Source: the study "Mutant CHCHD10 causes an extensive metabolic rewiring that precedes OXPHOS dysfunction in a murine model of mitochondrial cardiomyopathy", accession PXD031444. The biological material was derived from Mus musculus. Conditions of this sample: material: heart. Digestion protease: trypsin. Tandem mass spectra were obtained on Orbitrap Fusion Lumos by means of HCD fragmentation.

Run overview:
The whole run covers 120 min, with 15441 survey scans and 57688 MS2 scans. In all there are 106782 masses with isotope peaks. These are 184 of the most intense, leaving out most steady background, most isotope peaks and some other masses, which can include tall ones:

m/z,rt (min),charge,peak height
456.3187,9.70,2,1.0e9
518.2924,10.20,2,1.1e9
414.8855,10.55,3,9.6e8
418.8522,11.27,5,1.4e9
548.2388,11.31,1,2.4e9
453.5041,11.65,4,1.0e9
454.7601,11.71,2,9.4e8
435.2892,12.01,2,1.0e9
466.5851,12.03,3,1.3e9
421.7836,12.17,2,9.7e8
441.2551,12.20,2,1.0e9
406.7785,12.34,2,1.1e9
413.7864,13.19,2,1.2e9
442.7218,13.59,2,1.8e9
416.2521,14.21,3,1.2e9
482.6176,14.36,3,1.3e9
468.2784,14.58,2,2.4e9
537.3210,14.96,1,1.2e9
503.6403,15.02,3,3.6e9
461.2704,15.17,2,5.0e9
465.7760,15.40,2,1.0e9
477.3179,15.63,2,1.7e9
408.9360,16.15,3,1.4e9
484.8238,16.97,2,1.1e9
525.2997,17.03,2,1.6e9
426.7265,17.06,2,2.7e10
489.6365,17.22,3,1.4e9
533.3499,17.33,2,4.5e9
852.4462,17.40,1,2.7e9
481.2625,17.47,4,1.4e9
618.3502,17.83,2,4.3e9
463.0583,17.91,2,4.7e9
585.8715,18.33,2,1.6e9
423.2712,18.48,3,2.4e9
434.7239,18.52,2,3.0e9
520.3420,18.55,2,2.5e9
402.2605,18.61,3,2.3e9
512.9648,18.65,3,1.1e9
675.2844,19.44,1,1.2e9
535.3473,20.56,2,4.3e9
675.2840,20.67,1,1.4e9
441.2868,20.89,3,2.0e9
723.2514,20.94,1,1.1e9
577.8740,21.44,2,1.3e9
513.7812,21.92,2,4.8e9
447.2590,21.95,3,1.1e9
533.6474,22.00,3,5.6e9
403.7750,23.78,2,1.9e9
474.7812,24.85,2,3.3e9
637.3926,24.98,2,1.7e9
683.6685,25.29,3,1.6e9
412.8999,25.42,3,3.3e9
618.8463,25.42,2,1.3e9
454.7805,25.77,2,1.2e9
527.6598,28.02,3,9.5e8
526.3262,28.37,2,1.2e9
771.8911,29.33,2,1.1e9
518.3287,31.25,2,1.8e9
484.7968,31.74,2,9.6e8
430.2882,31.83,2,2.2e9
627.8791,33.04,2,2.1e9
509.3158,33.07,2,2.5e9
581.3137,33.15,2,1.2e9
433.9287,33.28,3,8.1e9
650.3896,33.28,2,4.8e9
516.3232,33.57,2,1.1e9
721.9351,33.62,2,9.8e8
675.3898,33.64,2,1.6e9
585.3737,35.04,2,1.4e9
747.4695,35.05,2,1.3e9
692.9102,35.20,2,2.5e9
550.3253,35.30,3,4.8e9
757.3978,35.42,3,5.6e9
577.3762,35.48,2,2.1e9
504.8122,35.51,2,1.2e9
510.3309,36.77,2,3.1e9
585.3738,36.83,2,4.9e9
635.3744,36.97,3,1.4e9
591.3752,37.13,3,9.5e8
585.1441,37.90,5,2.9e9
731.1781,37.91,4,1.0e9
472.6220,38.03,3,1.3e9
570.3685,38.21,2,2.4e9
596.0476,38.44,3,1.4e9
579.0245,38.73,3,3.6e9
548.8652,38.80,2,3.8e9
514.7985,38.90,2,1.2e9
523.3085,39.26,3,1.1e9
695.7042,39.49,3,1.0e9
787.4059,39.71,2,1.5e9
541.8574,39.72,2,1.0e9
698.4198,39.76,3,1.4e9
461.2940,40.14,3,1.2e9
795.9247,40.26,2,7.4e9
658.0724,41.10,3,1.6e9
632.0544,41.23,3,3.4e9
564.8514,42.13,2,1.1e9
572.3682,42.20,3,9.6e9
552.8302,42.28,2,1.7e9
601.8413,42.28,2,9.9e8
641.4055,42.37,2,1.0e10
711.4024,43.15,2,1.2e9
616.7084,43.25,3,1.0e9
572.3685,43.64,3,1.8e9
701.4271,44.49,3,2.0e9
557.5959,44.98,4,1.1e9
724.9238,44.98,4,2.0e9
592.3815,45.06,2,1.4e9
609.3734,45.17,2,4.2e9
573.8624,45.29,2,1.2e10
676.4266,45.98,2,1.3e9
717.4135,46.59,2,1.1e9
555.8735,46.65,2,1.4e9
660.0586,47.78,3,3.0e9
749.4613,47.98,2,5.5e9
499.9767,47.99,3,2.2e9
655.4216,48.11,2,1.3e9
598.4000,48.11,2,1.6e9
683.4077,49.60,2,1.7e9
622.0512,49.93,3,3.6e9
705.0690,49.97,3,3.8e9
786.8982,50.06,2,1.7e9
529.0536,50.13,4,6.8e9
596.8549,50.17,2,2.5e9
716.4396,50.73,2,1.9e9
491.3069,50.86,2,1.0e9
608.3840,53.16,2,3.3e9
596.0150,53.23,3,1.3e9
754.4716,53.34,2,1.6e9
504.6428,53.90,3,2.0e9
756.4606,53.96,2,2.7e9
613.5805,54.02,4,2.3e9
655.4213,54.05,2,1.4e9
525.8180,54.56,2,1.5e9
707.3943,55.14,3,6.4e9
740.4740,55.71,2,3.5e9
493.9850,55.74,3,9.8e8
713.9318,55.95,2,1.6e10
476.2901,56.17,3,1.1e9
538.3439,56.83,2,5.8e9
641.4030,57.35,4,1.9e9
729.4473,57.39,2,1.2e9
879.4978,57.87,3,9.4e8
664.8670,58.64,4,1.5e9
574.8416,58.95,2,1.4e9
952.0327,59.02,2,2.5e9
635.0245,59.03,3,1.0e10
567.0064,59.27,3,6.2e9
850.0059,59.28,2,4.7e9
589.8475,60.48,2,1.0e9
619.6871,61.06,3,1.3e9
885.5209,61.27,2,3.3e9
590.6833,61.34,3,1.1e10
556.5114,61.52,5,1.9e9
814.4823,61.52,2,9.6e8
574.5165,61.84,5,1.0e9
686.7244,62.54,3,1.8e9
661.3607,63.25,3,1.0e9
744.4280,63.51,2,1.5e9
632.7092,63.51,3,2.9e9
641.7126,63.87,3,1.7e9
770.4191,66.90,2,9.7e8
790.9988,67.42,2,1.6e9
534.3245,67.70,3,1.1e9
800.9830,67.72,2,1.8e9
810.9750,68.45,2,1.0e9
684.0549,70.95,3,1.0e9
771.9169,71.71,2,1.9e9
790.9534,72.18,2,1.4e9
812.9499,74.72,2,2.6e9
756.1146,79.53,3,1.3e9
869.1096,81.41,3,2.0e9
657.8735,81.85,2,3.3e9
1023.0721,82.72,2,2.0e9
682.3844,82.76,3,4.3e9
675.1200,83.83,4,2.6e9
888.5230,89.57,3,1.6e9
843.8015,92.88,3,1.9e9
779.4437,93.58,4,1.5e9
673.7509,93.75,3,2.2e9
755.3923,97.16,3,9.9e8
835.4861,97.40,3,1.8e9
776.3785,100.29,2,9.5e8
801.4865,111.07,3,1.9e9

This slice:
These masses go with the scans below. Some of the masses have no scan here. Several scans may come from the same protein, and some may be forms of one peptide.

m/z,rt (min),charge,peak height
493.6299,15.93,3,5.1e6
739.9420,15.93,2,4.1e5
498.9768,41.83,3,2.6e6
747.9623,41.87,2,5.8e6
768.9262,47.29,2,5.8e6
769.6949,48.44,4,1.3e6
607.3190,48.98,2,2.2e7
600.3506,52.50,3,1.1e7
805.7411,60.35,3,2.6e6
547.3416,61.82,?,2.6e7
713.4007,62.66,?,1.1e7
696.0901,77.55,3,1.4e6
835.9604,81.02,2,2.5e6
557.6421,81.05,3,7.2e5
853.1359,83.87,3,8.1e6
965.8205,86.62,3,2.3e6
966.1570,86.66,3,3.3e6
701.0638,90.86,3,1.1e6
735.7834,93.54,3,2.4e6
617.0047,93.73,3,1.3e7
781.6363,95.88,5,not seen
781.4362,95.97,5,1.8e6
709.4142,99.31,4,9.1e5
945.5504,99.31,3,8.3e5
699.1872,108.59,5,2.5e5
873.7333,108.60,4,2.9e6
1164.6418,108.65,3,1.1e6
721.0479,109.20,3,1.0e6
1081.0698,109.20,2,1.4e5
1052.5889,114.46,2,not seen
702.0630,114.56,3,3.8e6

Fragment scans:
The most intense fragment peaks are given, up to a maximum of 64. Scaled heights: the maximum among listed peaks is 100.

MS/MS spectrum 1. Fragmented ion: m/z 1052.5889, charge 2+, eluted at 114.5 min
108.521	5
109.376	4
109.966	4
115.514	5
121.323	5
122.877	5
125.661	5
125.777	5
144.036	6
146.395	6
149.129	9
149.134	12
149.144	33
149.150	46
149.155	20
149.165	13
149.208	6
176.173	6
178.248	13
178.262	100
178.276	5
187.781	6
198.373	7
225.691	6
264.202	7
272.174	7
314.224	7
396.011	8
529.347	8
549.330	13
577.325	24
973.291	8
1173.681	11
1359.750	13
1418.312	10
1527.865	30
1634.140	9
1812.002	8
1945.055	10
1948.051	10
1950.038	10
Top hit: [+304.2071]-GSQPAGELLAAFELIQR 90%
From: Dysferlin (Dysf, Q9ESD7)
Peak assignments: y4+ 529.347, a3+ 549.330, b3+ 577.325, y10+ 1173.681, y12+ 1359.750, y14+ 1527.865

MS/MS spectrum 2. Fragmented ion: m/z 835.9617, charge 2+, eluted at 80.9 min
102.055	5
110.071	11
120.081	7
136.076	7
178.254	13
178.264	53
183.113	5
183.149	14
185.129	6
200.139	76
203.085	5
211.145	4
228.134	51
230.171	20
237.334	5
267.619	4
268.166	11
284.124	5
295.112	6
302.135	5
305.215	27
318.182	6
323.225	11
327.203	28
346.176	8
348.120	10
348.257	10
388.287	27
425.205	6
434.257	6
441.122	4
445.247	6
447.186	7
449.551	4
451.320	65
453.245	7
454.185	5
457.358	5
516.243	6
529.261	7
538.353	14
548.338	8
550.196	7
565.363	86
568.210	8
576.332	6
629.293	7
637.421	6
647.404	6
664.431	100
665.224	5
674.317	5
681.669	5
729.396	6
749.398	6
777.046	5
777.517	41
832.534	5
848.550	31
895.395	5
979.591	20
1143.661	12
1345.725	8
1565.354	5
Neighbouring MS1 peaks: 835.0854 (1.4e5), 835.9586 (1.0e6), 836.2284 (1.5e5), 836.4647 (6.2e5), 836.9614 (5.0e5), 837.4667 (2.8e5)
Top hit: NLVDSYMAIVNK[+304.2071] 99%
From: Dynamin-1 (Dnm1, P39053)
Peak assignments: Imm-Y 136.076, AI internal 185.129, a2+ 200.139, MA internal 203.085, b2+ 228.134, VDS-H2O internal 284.124, YM internal 295.112, VDS internal 302.135, intact tag 305.215, b3+ 327.203, b4-NH3+ 425.205, y1+ 451.320, b5+ 529.261, y2-NH3+ 548.338, y2+ 565.363, y3-NH3+ 647.404, y3+ 664.431, b6-H2O+ 674.317, y4+ 777.517, y5+ 848.550, y6+ 979.591

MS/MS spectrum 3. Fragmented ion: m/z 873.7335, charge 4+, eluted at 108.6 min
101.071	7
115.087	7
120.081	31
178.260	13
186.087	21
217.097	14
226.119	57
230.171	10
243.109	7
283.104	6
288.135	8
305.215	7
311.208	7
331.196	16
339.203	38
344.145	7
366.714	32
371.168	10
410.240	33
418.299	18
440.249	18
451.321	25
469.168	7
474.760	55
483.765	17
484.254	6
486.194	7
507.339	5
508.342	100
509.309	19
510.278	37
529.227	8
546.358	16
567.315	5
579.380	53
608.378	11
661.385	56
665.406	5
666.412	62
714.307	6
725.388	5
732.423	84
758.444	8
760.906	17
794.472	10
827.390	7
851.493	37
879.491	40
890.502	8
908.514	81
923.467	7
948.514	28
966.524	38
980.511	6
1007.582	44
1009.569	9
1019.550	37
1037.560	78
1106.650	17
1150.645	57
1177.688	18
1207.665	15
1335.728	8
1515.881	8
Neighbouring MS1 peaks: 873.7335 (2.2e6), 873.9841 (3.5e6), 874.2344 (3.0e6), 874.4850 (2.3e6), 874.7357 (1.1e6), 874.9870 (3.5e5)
Top hit: [+304.2071]-LQDAFSAIGQNADLDLPQIAVVGGQSAGK[+304.2071] 99%
From: Dynamin-1 (Dnm1, P39053)
Peak assignments: Imm-Q 101.071, Imm-F 120.081, GQ internal 186.087, PQ internal 226.119, QN internal 243.109, intact tag 305.215, LPQ internal 339.203, DLD internal 344.145, GQNA internal 371.168, PQIA internal 410.240, b1+ 418.299, y1+ 451.321, y2+ 508.342, PQIAV internal 509.309, b2+ 546.358, y3+ 579.380, PQIAVV internal 608.378, b3+ 661.385, y4+ 666.412, b4+ 732.423, y13++ 758.444, y5+ 794.472, y6+ 851.493, b5+ 879.491, y7-H2O+ 890.502, y7+ 908.514, b6-H2O+ 948.514, b6+ 966.524, y8+ 1007.582, a7+ 1009.569, b7-H2O+ 1019.550, b7+ 1037.560, y9+ 1106.650, b8+ 1150.645, y10+ 1177.688, b9+ 1207.665, b10+ 1335.728, y13+ 1515.881

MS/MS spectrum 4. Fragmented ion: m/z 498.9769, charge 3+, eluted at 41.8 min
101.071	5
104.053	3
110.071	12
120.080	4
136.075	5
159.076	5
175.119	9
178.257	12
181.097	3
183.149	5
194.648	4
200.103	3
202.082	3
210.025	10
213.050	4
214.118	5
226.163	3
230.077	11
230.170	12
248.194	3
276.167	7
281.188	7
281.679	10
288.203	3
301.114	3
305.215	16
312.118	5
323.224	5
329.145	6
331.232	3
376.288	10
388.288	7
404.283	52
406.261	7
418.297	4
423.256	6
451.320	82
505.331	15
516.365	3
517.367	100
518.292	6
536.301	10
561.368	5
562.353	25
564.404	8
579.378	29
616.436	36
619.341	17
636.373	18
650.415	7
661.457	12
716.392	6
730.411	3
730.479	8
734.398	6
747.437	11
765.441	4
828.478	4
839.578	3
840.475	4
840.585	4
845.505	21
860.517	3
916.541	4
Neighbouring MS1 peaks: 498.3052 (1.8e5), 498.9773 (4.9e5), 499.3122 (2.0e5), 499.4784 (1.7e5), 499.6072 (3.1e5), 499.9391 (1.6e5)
Top hit: [+304.2071]-VLVNDAQK[+304.2071] 99%
From: Transcription intermediary factor 1-beta (Trim28, Q62318)
Peak assignments: Imm-Q 101.071, AQ internal 200.103, ND-CO internal 202.082, VN internal 214.118, y1++ 226.163, ND internal 230.077, y2-NH3++ 281.679, NDA internal 301.114, intact tag 305.215, VND internal 329.145, a1+ 376.288, b1+ 404.283, y1+ 451.320, b2+ 517.367, y2-H2O+ 561.368, y2-NH3+ 562.353, y2+ 579.378, b3+ 616.436, y3+ 650.415, b4+ 730.479, y4-H2O+ 747.437, y4+ 765.441, b5-NH3+ 828.478, b5+ 845.505, b6+ 916.541

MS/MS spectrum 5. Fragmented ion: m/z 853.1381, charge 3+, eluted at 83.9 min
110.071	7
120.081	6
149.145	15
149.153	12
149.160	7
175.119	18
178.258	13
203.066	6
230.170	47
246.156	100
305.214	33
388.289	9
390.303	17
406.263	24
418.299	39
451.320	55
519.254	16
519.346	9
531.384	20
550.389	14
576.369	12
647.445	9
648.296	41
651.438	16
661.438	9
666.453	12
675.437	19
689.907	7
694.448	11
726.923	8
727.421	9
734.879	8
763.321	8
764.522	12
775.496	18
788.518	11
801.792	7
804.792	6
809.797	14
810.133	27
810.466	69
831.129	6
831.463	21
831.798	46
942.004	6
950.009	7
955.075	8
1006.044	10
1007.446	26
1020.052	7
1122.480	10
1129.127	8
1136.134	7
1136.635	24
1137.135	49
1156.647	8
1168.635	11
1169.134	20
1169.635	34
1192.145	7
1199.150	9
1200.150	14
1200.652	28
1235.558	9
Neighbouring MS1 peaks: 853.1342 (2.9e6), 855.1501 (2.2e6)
Top hit: [+304.2071]-TIGVITK[+304.2071]LDLMDEGTDAR picked at isotope +1 90%
From: Dynamin-1 (Dnm1, P39053) (or a close relative)
Peak assignments: y1+ 175.119, y2+ 246.156, intact tag 305.214, b1+ 406.263, y5+ 519.254, b2+ 519.346, b3+ 576.369, a4+ 647.445, y6+ 648.296, b7++ 661.438, b4+ 675.437, y7+ 763.321, b9++ 775.496, b5+ 788.518, b12++ 955.075, y9+ 1007.446, y10+ 1122.480, y11+ 1235.558

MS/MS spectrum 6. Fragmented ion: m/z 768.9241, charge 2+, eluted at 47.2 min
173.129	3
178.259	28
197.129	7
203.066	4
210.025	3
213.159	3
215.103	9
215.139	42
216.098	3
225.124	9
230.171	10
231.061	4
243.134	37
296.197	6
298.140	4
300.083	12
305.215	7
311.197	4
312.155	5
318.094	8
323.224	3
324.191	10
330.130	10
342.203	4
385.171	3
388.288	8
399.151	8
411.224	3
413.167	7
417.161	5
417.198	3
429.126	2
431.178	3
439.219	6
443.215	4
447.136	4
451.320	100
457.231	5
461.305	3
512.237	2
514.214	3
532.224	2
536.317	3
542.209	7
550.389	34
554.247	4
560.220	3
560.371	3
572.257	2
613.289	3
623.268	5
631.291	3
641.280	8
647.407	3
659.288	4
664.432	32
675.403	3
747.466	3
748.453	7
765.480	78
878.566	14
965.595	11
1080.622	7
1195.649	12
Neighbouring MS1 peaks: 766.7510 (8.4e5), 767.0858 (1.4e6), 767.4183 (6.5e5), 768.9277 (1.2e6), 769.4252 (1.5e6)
Top hit: ELVDDSITNVK[+304.2071] 99%
From: Protein-L-isoaspartate(D-aspartate) O-methyltransferase (Pcmt1, P23506)
Peak assignments: DS internal 203.066, LV internal 213.159, VD internal 215.103, a2+ 215.139, TN internal 216.098, b2-H2O+ 225.124, DD internal 231.061, b2+ 243.134, DDS-H2O internal 300.083, intact tag 305.215, DDS internal 318.094, b3-H2O+ 324.191, VDD internal 330.130, b3+ 342.203, VDDS internal 417.161, DSIT internal 417.198, DDSI internal 431.178, b4-H2O+ 439.219, LVDD internal 443.215, y1+ 451.320, b4+ 457.231, y2+ 550.389, b5-H2O+ 554.247, b5+ 572.257, a6+ 631.291, b6-H2O+ 641.280, y3-NH3+ 647.407, b6+ 659.288, y3+ 664.432, y4-H2O+ 747.466, y4-NH3+ 748.453, y4+ 765.480, y5+ 878.566, y6+ 965.595, y7+ 1080.622, y8+ 1195.649

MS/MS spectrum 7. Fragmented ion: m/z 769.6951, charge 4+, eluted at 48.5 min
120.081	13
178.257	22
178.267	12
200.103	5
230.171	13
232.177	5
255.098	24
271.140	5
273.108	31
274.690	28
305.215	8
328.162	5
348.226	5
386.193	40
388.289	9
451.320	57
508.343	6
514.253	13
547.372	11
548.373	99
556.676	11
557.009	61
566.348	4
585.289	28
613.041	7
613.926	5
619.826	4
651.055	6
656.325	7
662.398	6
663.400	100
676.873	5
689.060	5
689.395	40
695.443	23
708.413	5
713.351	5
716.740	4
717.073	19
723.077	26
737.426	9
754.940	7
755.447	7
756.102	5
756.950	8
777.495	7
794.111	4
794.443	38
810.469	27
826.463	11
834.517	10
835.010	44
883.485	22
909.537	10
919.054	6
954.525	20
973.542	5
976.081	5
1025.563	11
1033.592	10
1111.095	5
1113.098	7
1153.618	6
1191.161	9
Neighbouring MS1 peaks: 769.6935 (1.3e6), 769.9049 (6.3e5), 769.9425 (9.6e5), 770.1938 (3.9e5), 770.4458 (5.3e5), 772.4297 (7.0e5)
Top hit: [+304.2071]-GK[+304.2071]K[+304.2071]PTEDPANDTVDFPK[+304.2071] 99%
From: Isoform 2 of Catenin delta-1 (Ctnnd1, P30999-2) (or a close relative)
Peak assignments: Imm-F 120.081, y2++ 274.690, intact tag 305.215, y3++ 348.226, y1+ 451.320, y2+ 548.373, b7+++ 557.009, b9+++ 613.041, b3++ 613.926, b10+++ 651.055, b11+++ 689.395, y3+ 695.443, b12+++ 723.077, b13+++ 756.102, b6++ 777.495, b14+++ 794.443, y4+ 810.469, b7++ 835.010, y5+ 909.537, b9++ 919.054, b10++ 976.081, b11++ 1033.592, b14++ 1191.161

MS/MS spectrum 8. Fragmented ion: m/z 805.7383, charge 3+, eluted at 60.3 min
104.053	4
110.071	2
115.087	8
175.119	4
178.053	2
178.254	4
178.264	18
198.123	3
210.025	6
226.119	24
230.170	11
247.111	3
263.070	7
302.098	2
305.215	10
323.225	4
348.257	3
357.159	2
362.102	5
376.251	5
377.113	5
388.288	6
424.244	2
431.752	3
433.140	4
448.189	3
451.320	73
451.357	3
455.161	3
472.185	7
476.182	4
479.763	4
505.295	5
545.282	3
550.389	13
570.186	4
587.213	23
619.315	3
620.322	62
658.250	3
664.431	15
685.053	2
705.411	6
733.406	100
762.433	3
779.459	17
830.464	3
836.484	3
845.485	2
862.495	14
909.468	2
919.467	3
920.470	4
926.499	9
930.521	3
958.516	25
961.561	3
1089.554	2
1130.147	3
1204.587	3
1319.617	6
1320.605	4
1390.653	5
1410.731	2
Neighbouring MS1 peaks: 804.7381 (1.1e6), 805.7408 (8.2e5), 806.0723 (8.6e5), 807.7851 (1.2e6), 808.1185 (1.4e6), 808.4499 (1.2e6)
Top hit: [+304.2071]-AEDLPQMDDAVM[+15.9949]DNVK[+304.2071] 99%
From: Dysferlin (Dysf, Q9ESD7)
Peak assignments: Imm-M 104.053, PQ-CO internal 198.123, PQ internal 226.119, VM[+15.9949] internal 247.111, M[+15.9949]D internal 263.070, DDA internal 302.098, intact tag 305.215, a1+ 348.257, PQM internal 357.159, MDD internal 362.102, b1+ 376.251, M[+15.9949]DN internal 377.113, MDDA internal 433.140, y1+ 451.320, PQMD internal 472.185, VM[+15.9949]DN internal 476.182, b2+ 505.295, y2+ 550.389, PQMDD internal 587.213, b3+ 620.322, PQMDDA internal 658.250, y3+ 664.431, a4+ 705.411, b4+ 733.406, y4-NH3+ 762.433, y4+ 779.459, b5+ 830.464, y5-CH4SO+ 862.495, y5-NH3+ 909.468, y5+ 926.499, a6+ 930.521, b6+ 958.516, y6-CH4SO+ 961.561, b7+ 1089.554, b8+ 1204.587, b9+ 1319.617, b10+ 1390.653

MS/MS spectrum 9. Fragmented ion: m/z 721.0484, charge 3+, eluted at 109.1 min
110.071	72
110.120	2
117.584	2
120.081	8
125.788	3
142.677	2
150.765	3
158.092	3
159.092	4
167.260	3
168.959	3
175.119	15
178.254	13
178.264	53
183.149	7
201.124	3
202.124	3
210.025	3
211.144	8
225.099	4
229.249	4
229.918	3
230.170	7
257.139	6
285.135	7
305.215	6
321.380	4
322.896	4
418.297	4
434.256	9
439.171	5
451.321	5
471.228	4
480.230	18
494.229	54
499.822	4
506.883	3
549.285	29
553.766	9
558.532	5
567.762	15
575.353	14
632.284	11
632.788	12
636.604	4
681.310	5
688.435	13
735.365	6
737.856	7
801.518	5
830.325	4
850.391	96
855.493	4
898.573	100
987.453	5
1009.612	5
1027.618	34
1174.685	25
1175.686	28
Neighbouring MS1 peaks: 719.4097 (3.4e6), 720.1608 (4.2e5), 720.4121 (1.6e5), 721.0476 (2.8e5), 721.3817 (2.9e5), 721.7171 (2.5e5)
Top hit: [+304.2071]-EDWDHFEPLLSSLLR 99%
From: Pyruvate dehydrogenase phosphatase regulatory subunit, mitochondrial (Pdpr, Q7TSQ8)
Peak assignments: Imm-H 110.071, Imm-F 120.081, y1-NH3+ 158.092, Imm-W 159.092, y1+ 175.119, PL-CO internal 183.149, LS internal 201.124, PL internal 211.144, HF-CO internal 257.139, HF internal 285.135, intact tag 305.215, b1+ 434.256, WDH internal 439.171, b5++ 494.229, b2+ 549.285, b6++ 567.762, y5+ 575.353, b7++ 632.284, b7++ 13C 632.788, y6+ 688.435, b3+ 735.365, y7+ 801.518, b4+ 850.391, y8+ 898.573, b5+ 987.453, y9-H2O+ 1009.612, y9+ 1027.618, y10+ 1174.685, y10+ 13C 1175.686

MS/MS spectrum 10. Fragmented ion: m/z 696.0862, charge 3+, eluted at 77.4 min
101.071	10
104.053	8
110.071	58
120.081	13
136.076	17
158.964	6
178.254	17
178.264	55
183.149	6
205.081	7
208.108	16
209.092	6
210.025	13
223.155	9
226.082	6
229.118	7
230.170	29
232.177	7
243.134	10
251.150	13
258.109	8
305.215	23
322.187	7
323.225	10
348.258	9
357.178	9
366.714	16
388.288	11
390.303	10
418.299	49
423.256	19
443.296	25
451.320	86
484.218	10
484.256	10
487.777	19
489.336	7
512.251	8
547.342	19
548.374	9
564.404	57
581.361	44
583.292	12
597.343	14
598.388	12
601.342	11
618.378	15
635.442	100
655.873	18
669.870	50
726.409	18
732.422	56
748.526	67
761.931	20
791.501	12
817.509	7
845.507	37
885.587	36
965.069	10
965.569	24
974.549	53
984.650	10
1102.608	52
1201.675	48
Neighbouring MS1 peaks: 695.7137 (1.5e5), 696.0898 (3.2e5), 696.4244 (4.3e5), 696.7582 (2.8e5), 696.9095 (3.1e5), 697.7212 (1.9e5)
Top hit: [+304.2071]-LEANLEQVHLALK[+304.2071] 90%
From: Dysferlin (Dysf, Q9ESD7)
Peak assignments: Imm-Q 101.071, Imm-H 110.071, HL-CO internal 223.155, LE internal 243.134, HL internal 251.150, EQ internal 258.109, intact tag 305.215, HLA internal 322.187, NLE internal 357.178, a1+ 390.303, b1+ 418.299, y5++ 443.296, y1+ 451.320, b2+ 547.342, y2+ 564.404, b3+ 618.378, y3+ 635.442, b9++ 669.870, b10++ 726.409, b4+ 732.422, y4+ 748.526, b11++ 761.931, a5+ 817.509, b5+ 845.507, y5+ 885.587, b6+ 974.549, y6+ 984.650, b7+ 1102.608, b8+ 1201.675

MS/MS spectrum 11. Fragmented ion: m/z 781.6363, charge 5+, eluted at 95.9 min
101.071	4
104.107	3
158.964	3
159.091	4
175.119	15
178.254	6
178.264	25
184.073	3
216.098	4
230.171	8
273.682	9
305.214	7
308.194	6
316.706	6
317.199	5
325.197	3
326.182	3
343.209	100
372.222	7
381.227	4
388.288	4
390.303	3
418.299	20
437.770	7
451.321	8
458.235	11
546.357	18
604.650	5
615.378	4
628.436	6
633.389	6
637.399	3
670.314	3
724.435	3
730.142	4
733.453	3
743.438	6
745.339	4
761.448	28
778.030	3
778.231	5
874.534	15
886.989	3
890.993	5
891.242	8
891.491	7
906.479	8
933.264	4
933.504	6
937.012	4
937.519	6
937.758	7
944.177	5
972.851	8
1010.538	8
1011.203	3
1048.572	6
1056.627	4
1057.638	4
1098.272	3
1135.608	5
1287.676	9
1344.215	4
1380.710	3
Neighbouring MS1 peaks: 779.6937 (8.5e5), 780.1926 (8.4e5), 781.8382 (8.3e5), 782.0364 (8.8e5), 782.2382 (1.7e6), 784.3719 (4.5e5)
Top hit: [+304.2071]-LQSQLLSIEK[+304.2071]EVDEYK[+304.2071]NFRPDDPAR picked at isotope +1 90%
From: Dynamin-1 (Dnm1, P39053)
Peak assignments: Imm-Q 101.071, y1+ 175.119, QS internal 216.098, intact tag 305.214, y3-H2O+ 325.197, y3-NH3+ 326.182, y3+ 343.209, a1+ 390.303, b1+ 418.299, y4+ 458.235, b2+ 546.357, y12+++ 604.650, b3-H2O+ 615.378, b3+ 633.389, y6+ 670.314, a4+ 733.453, b4-H2O+ 743.438, b4+ 761.448, precursor-NH3^5 778.030, precursor-NH3^5 13C 778.231, b5+ 874.534, y12++ 906.479, y19+++ 972.851, y20+++ 1010.538

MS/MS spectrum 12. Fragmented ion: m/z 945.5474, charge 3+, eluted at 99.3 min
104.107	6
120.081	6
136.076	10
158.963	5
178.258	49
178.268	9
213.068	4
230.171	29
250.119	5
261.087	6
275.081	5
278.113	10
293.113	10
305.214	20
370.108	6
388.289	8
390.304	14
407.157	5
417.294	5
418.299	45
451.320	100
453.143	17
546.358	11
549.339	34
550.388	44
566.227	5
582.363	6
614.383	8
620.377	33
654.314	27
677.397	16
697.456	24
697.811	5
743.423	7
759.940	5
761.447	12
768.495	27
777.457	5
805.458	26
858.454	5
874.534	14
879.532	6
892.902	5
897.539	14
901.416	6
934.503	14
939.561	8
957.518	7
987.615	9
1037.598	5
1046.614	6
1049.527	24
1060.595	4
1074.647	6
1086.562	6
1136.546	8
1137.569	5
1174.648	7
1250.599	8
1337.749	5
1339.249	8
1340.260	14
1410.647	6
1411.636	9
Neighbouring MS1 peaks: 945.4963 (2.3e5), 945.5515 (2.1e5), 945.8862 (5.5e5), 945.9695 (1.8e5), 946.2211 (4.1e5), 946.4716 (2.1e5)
Top hit: [+304.2071]-LQSQLLSIEK[+304.2071]EVDEYK[+304.2071] 99%
From: Dynamin-1 (Dnm1, P39053)
Peak assignments: Imm-Y 136.076, intact tag 305.214, a1+ 390.304, b1+ 418.299, y1+ 451.320, b2+ 546.358, y2+ 614.383, y3+ 743.423, y7++ 759.940, b4+ 761.447, y4+ 858.454, b5+ 874.534, b11++ 939.561, y5+ 957.518, b6+ 987.615, y12++ 1037.598, b13++ 1046.614, b7+ 1074.647, y6+ 1086.562

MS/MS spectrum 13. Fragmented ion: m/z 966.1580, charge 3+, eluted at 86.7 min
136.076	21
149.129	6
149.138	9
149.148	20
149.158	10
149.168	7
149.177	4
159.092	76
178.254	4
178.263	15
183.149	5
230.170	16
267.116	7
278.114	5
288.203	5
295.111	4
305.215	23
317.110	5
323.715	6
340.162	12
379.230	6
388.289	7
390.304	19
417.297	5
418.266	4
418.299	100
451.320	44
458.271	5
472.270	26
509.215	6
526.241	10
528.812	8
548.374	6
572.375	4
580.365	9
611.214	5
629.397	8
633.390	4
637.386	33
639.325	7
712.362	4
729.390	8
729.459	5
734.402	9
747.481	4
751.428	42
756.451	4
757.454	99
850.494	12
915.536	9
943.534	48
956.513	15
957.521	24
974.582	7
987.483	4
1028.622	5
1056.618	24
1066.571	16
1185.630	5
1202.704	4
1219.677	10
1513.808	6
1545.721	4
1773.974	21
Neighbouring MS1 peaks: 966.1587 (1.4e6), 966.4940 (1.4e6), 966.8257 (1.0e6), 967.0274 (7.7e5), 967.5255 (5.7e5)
Top hit: [+304.2071]-LPGGQWIYMSDNYTDVNGEK[+304.2071] picked at isotope +1 98%
From: Dysferlin (Dysf, Q9ESD7)
Peak assignments: Imm-Y 136.076, Imm-W 159.092, YM-CO internal 267.116, NY internal 278.114, YM internal 295.111, intact tag 305.215, SDN internal 317.110, PGGQ internal 340.162, a1+ 390.304, b1+ 418.299, y1+ 451.320, PGGQW internal 526.241, b3+ 572.375, y2+ 580.365, b4+ 629.397, y3+ 637.386, PGGQWI internal 639.325, a5+ 729.459, y4-NH3+ 734.402, y4+ 751.428, b5+ 757.454, y5+ 850.494, a6+ 915.536, b6+ 943.534, a7+ 1028.622, b7+ 1056.618, y7+ 1066.571, b8+ 1219.677

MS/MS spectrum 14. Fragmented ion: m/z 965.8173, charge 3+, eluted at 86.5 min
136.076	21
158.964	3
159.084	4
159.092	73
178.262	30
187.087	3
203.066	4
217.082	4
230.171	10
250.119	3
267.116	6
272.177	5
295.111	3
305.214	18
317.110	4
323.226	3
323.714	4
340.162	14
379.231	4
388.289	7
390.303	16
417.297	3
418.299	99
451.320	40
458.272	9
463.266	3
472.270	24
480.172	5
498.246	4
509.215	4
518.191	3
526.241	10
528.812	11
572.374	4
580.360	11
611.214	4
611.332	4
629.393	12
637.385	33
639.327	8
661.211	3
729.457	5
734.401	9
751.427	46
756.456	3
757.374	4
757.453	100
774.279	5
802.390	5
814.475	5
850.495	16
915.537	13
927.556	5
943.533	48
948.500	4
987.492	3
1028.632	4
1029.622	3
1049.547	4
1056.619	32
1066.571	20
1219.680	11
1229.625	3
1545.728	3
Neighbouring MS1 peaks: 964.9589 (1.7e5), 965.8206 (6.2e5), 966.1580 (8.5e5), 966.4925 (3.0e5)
Top hit: [+304.2071]-LPGGQWIYMSDNYTDVNGEK[+304.2071] 90%
From: Dysferlin (Dysf, Q9ESD7)
Peak assignments: Imm-Y 136.076, Imm-W 159.092, SD internal 203.066, TD internal 217.082, YM-CO internal 267.116, YM internal 295.111, intact tag 305.214, SDN internal 317.110, PGGQ internal 340.162, a1+ 390.303, b1+ 418.299, y1+ 451.320, SDNY internal 480.172, PGGQW internal 526.241, b3+ 572.374, y2+ 580.360, b4+ 629.393, y3+ 637.385, PGGQWI internal 639.327, a5+ 729.457, y4-NH3+ 734.401, y4+ 751.427, b5+ 757.453, y5+ 850.495, a6+ 915.537, b6+ 943.533, y6-NH3+ 948.500, y7-NH3+ 1049.547, b7+ 1056.619, y7+ 1066.571, b8+ 1219.680, y8+ 1229.625, y11+ 1545.728

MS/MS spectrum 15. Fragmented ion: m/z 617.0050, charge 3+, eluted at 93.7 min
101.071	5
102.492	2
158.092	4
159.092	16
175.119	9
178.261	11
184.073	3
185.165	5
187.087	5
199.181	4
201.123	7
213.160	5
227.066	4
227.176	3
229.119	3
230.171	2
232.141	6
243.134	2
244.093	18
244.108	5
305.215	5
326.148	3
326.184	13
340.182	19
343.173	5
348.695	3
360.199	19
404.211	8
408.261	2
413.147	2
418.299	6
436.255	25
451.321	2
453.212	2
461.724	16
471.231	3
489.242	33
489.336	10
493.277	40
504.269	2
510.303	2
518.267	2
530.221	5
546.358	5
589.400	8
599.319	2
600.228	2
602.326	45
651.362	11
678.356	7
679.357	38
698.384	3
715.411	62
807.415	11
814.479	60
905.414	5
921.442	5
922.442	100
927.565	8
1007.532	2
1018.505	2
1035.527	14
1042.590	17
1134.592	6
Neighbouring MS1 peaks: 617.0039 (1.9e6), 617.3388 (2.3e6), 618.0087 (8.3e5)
Top hit: [+304.2071]-MGWQDIVLLEQGR 99%
From: Pyruvate dehydrogenase phosphatase regulatory subunit, mitochondrial (Pdpr, Q7TSQ8)
Peak assignments: Imm-Q 101.071, y1-NH3+ 158.092, Imm-W 159.092, y1+ 175.119, IV-CO internal 185.165, LL-CO internal 199.181, DI-CO internal 201.123, IV internal 213.160, LL internal 227.176, DI internal 229.119, y2+ 232.141, LE internal 243.134, QD internal 244.093, GW internal 244.108, intact tag 305.215, y3-NH3+ 343.173, y3+ 360.199, a1+ 408.261, b1+ 436.255, y4-H2O+ 471.231, y4+ 489.242, b2+ 493.277, y5+ 602.326, a3+ 651.362, b3+ 679.357, y6-NH3+ 698.384, y6+ 715.411, b4+ 807.415, y7+ 814.479, b5-NH3+ 905.414, b5+ 922.442, y8+ 927.565, a6+ 1007.532, b6-NH3+ 1018.505, b6+ 1035.527, y9+ 1042.590, b7+ 1134.592

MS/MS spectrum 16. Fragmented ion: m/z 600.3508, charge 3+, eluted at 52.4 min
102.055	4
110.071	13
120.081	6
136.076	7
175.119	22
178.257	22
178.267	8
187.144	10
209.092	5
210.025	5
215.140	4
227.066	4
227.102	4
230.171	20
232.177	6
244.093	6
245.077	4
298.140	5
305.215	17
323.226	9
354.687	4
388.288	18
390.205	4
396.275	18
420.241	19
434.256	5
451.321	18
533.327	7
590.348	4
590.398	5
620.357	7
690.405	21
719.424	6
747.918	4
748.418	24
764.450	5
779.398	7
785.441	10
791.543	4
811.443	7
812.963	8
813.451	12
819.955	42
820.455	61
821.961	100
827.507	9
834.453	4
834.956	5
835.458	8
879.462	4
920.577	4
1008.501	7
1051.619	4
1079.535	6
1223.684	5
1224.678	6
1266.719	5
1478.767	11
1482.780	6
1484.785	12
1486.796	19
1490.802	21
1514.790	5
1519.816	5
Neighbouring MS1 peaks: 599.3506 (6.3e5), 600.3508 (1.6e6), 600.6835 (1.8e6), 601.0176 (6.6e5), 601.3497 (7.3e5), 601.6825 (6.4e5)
Top hit: [+304.2071]-DLSQMEALK[+304.2071]R 99%
From: Dysferlin (Dysf, Q9ESD7)
Peak assignments: Imm-E 102.055, y1+ 175.119, intact tag 305.215, y4++ 396.275, b1+ 420.241, b2+ 533.327, y7++ 590.348, y2-NH3+ 590.398, b3+ 620.357, y9++ 690.405, b4+ 748.418, y4+ 791.543, b9++ 812.963, b5+ 879.462, y5+ 920.577, b6+ 1008.501, y6+ 1051.619, b7+ 1079.535, y8+ 1266.719

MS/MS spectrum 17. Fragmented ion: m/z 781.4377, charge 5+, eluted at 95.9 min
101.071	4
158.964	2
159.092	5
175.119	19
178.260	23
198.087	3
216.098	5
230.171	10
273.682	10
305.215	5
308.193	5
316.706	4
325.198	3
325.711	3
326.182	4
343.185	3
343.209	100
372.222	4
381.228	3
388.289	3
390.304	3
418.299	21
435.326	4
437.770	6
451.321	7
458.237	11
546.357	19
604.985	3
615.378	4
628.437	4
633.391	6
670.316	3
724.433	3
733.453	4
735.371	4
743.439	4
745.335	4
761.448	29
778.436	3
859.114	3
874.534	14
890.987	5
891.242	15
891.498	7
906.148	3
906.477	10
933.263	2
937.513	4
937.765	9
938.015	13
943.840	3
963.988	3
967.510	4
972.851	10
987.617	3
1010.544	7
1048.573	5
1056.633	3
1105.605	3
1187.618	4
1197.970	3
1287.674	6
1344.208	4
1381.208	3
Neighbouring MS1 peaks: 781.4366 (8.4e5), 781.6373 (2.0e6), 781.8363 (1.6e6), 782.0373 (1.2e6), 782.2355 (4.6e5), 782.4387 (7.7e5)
Relative to scan 12, this peptide measures about 1068.53 Da heavier. Shared peaks include that scan's b1+, b2+, b4+, b5+ and b6+.
Top hit: [+304.2071]-LQSQLLSIEK[+304.2071]EVDEYK[+304.2071]NFRPDDPAR 99%
From: Dynamin-1 (Dnm1, P39053)
Peak assignments: Imm-Q 101.071, y1+ 175.119, QS-H2O internal 198.087, QS internal 216.098, intact tag 305.215, y3-H2O+ 325.198, y3-NH3+ 326.182, y3+ 343.209, a1+ 390.304, b1+ 418.299, y4+ 458.237, b2+ 546.357, b3-H2O+ 615.378, b3+ 633.391, y6+ 670.316, a4+ 733.453, b4-H2O+ 743.439, b4+ 761.448, b5+ 874.534, y17+++ 906.148, y12++ 906.477, y18+++ 943.840, y13++ 963.988, y19+++ 972.851, b6+ 987.617, y20+++ 1010.544, b7-H2O+ 1056.633

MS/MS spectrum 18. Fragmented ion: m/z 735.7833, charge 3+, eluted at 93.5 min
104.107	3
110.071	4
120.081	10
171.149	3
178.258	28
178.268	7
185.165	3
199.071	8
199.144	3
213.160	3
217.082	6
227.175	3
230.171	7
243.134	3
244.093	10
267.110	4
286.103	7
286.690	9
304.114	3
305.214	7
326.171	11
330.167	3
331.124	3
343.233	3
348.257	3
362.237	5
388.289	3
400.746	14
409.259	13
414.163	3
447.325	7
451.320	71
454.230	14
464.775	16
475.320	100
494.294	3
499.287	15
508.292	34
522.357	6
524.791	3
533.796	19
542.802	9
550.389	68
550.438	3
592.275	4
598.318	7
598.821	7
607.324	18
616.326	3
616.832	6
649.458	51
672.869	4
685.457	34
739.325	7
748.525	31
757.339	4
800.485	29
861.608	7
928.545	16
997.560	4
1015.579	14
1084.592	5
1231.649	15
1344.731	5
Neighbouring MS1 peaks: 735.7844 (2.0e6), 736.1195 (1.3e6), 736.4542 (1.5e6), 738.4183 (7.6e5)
Top hit: [+304.2071]-GIPLDQSSELLVVVK[+304.2071] 99%
From: Dysferlin (Dysf, Q9ESD7)
Peak assignments: VV-CO internal 171.149, LV-CO internal 185.165, SE-H2O internal 199.071, VV internal 199.144, LV internal 213.160, SE internal 217.082, LL internal 227.175, EL internal 243.134, DQ internal 244.093, SSE-H2O internal 286.103, SSE internal 304.114, intact tag 305.214, PLD internal 326.171, SEL internal 330.167, DQS internal 331.124, b1+ 362.237, a2+ 447.325, y1+ 451.320, PLDQ internal 454.230, b2+ 475.320, y2+ 550.389, y3+ 649.458, b4+ 685.457, y4+ 748.525, b5+ 800.485, y5+ 861.608, b6+ 928.545, b7-H2O+ 997.560, b7+ 1015.579, b8-H2O+ 1084.592, b9+ 1231.649, b10+ 1344.731

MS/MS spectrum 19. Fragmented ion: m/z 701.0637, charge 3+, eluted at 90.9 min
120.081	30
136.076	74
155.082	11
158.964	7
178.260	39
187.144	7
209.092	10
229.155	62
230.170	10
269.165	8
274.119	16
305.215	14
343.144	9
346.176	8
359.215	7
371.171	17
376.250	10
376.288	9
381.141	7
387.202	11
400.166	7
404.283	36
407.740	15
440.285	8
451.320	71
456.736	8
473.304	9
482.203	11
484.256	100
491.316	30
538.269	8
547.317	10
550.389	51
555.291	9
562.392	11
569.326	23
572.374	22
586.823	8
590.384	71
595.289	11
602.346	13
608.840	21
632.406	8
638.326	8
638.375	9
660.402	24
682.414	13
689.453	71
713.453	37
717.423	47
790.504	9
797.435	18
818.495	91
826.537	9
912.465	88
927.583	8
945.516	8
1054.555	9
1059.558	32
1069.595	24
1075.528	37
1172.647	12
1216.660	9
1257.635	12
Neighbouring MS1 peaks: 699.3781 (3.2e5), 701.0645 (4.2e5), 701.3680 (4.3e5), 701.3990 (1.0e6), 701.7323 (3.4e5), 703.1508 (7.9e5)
Top hit: [+304.2071]-TYIDDYVTLYVK[+304.2071] 99%
From: Beta-mannosidase (Manba, Q8K2I4)
Peak assignments: Imm-Y 136.076, intact tag 305.215, y1+ 451.320, y2+ 550.389, b2+ 569.326, b3+ 682.414, y3+ 713.453, b4+ 797.435, y4+ 826.537, b5+ 912.465, y5+ 927.583, b6+ 1075.528, b8-H2O+ 1257.635

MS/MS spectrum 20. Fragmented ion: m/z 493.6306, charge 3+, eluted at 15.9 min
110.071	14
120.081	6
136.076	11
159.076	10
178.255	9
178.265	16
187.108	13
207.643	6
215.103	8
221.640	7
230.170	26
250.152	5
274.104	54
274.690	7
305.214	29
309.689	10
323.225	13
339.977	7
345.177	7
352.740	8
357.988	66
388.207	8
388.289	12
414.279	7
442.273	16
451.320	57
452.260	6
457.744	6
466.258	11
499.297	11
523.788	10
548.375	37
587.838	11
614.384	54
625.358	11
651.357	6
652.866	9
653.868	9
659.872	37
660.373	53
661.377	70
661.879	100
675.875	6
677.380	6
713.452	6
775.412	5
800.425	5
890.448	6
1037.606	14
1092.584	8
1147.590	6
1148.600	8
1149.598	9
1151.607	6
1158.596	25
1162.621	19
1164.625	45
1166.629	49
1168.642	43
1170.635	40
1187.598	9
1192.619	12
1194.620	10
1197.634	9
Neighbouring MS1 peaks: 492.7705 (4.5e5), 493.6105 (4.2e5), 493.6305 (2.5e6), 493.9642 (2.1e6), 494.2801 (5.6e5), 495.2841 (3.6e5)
Top hit: [+304.2071]-HGFERPK[+304.2071] 98%
From: Pyruvate dehydrogenase phosphatase regulatory subunit, mitochondrial (Pdpr, Q7TSQ8)
Peak assignments: Imm-H 110.071, Imm-F 120.081, b1++ 221.640, b2++ 250.152, y2++ 274.690, intact tag 305.214, y3++ 352.740, b4++ 388.207, a1+ 414.279, b1+ 442.273, y1+ 451.320, b5-NH3++ 457.744, b5++ 466.258, b2+ 499.297, y2+ 548.375, b4+ 775.412, y6+ 1037.606

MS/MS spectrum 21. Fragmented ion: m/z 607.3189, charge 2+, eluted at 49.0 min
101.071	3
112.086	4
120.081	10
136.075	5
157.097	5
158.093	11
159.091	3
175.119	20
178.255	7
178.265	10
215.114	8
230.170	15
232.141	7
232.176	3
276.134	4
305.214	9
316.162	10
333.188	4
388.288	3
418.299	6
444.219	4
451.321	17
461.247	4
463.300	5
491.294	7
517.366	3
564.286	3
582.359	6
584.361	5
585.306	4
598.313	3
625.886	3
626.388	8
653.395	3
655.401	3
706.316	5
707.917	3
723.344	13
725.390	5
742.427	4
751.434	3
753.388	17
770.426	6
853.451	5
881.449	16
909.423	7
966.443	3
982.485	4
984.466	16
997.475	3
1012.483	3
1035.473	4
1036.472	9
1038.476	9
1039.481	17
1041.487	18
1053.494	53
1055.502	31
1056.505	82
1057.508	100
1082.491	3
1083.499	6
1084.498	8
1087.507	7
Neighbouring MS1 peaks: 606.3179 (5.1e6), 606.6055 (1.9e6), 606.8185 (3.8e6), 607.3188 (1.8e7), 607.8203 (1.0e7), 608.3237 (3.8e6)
Top hit: [+304.2071]-WDFQTGR 99%
From: Pyruvate dehydrogenase phosphatase regulatory subunit, mitochondrial (Pdpr, Q7TSQ8)
Peak assignments: Imm-Q 101.071, Imm-R-NH3 112.086, Imm-F 120.081, y1-NH3+ 158.093, Imm-W 159.091, y1+ 175.119, y2-NH3+ 215.114, y2+ 232.141, intact tag 305.214, y3-NH3+ 316.162, y3+ 333.188, y4-NH3+ 444.219, y4+ 461.247, a1+ 463.300, b1+ 491.294, precursor-H2O++ 598.313, y6-NH3+ 706.316, y6+ 723.344, a3+ 725.390, b3+ 753.388, a4+ 853.451, b4+ 881.449

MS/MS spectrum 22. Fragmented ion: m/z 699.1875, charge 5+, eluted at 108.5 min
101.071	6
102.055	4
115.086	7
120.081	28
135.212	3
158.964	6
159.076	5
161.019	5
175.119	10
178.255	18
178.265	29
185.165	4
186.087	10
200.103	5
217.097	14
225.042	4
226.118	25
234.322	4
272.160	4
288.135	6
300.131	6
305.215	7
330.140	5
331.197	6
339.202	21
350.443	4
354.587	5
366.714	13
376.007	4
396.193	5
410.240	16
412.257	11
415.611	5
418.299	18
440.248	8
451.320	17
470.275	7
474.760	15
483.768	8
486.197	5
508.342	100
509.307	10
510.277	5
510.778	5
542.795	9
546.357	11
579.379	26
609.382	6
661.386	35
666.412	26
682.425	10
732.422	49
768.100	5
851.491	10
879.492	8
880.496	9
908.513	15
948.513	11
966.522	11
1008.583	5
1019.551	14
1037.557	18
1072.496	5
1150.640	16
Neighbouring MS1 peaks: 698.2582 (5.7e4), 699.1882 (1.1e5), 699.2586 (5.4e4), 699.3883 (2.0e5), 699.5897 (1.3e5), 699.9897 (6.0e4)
The same neutral mass as scan 3, at another charge and at about the same time. Shared peaks include that scan's b7+, b8+, y1+, y2+, y3+, y4+, y6+ and y7+.
Top hit: [+304.2071]-LQDAFSAIGQNADLDLPQIAVVGGQSAGK[+304.2071] 99%
From: Dynamin-1 (Dnm1, P39053)
Peak assignments: Imm-Q 101.071, Imm-F 120.081, SA internal 159.076, GQ internal 186.087, PQ internal 226.118, SAI internal 272.160, GQN internal 300.131, intact tag 305.215, GGQS internal 330.140, LPQ internal 339.202, PQIA internal 410.240, QIAV internal 412.257, b1+ 418.299, y1+ 451.320, y2+ 508.342, PQIAV internal 509.307, b2+ 546.357, y3+ 579.379, b3+ 661.386, y4+ 666.412, b4+ 732.422, y6+ 851.491, b5+ 879.492, b5+ 13C 880.496, y7+ 908.513, b6-H2O+ 948.513, b6+ 966.522, b7-H2O+ 1019.551, b7+ 1037.557, b8+ 1150.640

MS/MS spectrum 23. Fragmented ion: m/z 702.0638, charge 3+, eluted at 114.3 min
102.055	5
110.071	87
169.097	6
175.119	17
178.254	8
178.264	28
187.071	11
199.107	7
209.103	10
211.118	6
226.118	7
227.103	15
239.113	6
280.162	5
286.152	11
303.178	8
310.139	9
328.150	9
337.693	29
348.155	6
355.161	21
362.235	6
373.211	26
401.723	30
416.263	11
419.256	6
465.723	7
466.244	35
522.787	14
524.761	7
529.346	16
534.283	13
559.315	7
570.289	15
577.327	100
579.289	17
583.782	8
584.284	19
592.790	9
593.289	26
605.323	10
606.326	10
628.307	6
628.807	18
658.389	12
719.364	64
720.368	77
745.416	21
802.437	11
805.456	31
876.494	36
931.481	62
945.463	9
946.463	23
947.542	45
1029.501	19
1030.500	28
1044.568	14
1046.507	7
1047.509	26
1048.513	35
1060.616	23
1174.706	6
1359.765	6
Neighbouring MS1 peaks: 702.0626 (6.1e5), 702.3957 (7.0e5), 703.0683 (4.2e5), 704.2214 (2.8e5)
Same neutral mass as scan 1, in a different charge state and at about the same time. Shared peaks include that scan's b3+, y4+ and y12+.
Top hit: [+304.2071]-GSQPAGELLAAFELIQR 99%
From: Dysferlin (Dysf, Q9ESD7)
Peak assignments: Imm-E 102.055, y1+ 175.119, PAG internal 226.118, y2-NH3+ 286.152, y2+ 303.178, AFE internal 348.155, PAGE internal 355.161, b1+ 362.235, y3+ 416.263, y4+ 529.346, b3-H2O+ 559.315, b3+ 577.327, y5+ 658.389, b5+ 745.416, b6+ 802.437, y6+ 805.456, y7+ 876.494, b7+ 931.481, b8+ 1044.568, y9+ 1060.616, y12+ 1359.765

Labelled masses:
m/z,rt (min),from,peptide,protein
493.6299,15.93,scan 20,[+304.2071]-HGFERPK[+304.2071],Pdpr
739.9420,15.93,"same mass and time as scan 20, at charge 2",[+304.2071]-HGFERPK[+304.2071],Pdpr
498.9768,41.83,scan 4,[+304.2071]-VLVNDAQK[+304.2071],Trim28
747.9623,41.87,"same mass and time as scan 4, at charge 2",[+304.2071]-VLVNDAQK[+304.2071],Trim28
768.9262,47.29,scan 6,ELVDDSITNVK[+304.2071],Pcmt1
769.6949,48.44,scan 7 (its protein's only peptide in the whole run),[+304.2071]-GK[+304.2071]K[+304.2071]PTEDPANDTVDFPK[+304.2071],Ctnnd1 (or a close relative) (rests on one peptide)
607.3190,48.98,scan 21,[+304.2071]-WDFQTGR,Pdpr
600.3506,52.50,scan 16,[+304.2071]-DLSQMEALK[+304.2071]R,Dysf
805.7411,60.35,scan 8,[+304.2071]-AEDLPQMDDAVM[+15.9949]DNVK[+304.2071],Dysf
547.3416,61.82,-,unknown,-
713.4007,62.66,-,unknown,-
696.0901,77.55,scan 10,[+304.2071]-LEANLEQVHLALK[+304.2071],Dysf
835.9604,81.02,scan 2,NLVDSYMAIVNK[+304.2071],Dnm1
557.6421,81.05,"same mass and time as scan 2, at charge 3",NLVDSYMAIVNK[+304.2071],Dnm1
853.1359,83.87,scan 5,[+304.2071]-TIGVITK[+304.2071]LDLMDEGTDAR picked at isotope +1,Dnm1 (or a close relative)
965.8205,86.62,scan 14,[+304.2071]-LPGGQWIYMSDNYTDVNGEK[+304.2071],Dysf
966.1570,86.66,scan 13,[+304.2071]-LPGGQWIYMSDNYTDVNGEK[+304.2071] picked at isotope +1,Dysf
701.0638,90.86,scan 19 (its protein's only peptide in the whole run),[+304.2071]-TYIDDYVTLYVK[+304.2071],Manba (rests on one peptide)
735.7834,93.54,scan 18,[+304.2071]-GIPLDQSSELLVVVK[+304.2071],Dysf
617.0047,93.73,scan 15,[+304.2071]-MGWQDIVLLEQGR,Pdpr
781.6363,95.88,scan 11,[+304.2071]-LQSQLLSIEK[+304.2071]EVDEYK[+304.2071]NFRPDDPAR picked at isotope +1,Dnm1
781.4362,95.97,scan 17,[+304.2071]-LQSQLLSIEK[+304.2071]EVDEYK[+304.2071]NFRPDDPAR,Dnm1
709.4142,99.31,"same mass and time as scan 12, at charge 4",[+304.2071]-LQSQLLSIEK[+304.2071]EVDEYK[+304.2071],Dnm1
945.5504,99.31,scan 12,[+304.2071]-LQSQLLSIEK[+304.2071]EVDEYK[+304.2071],Dnm1
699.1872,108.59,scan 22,[+304.2071]-LQDAFSAIGQNADLDLPQIAVVGGQSAGK[+304.2071],Dnm1
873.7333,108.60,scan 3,[+304.2071]-LQDAFSAIGQNADLDLPQIAVVGGQSAGK[+304.2071],Dnm1
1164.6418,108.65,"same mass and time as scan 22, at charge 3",[+304.2071]-LQDAFSAIGQNADLDLPQIAVVGGQSAGK[+304.2071],Dnm1
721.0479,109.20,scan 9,[+304.2071]-EDWDHFEPLLSSLLR,Pdpr
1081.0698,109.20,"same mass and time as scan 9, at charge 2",[+304.2071]-EDWDHFEPLLSSLLR,Pdpr
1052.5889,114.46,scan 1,[+304.2071]-GSQPAGELLAAFELIQR,Dysf
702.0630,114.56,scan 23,[+304.2071]-GSQPAGELLAAFELIQR,Dysf

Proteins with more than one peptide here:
- Scans 1, 8, 10, 13, 14, 16, 18 and 23: 6 peptides of Dysferlin (Dysf, Q9ESD7). These scans cover residues 56-70, 390-405, 695-707, 970-989, 1059-1068 and 1273-1289 of its 2090 residues.
- Scans 2, 3, 5, 11, 12, 17 and 22: 5 peptides of Dynamin-1 (Dnm1, P39053). These scans cover residues 16-44, 200-217, 300-324 and 664-675 of its 867 residues. 1 of the peptides could also come from a close relative.
- Scans 9, 15, 20 and 21: 4 peptides of Pyruvate dehydrogenase phosphatase regulatory subunit, mitochondrial (Pdpr, Q7TSQ8). These scans cover residues 63-75, 326-340, 448-454 and 476-482 of its 878 residues.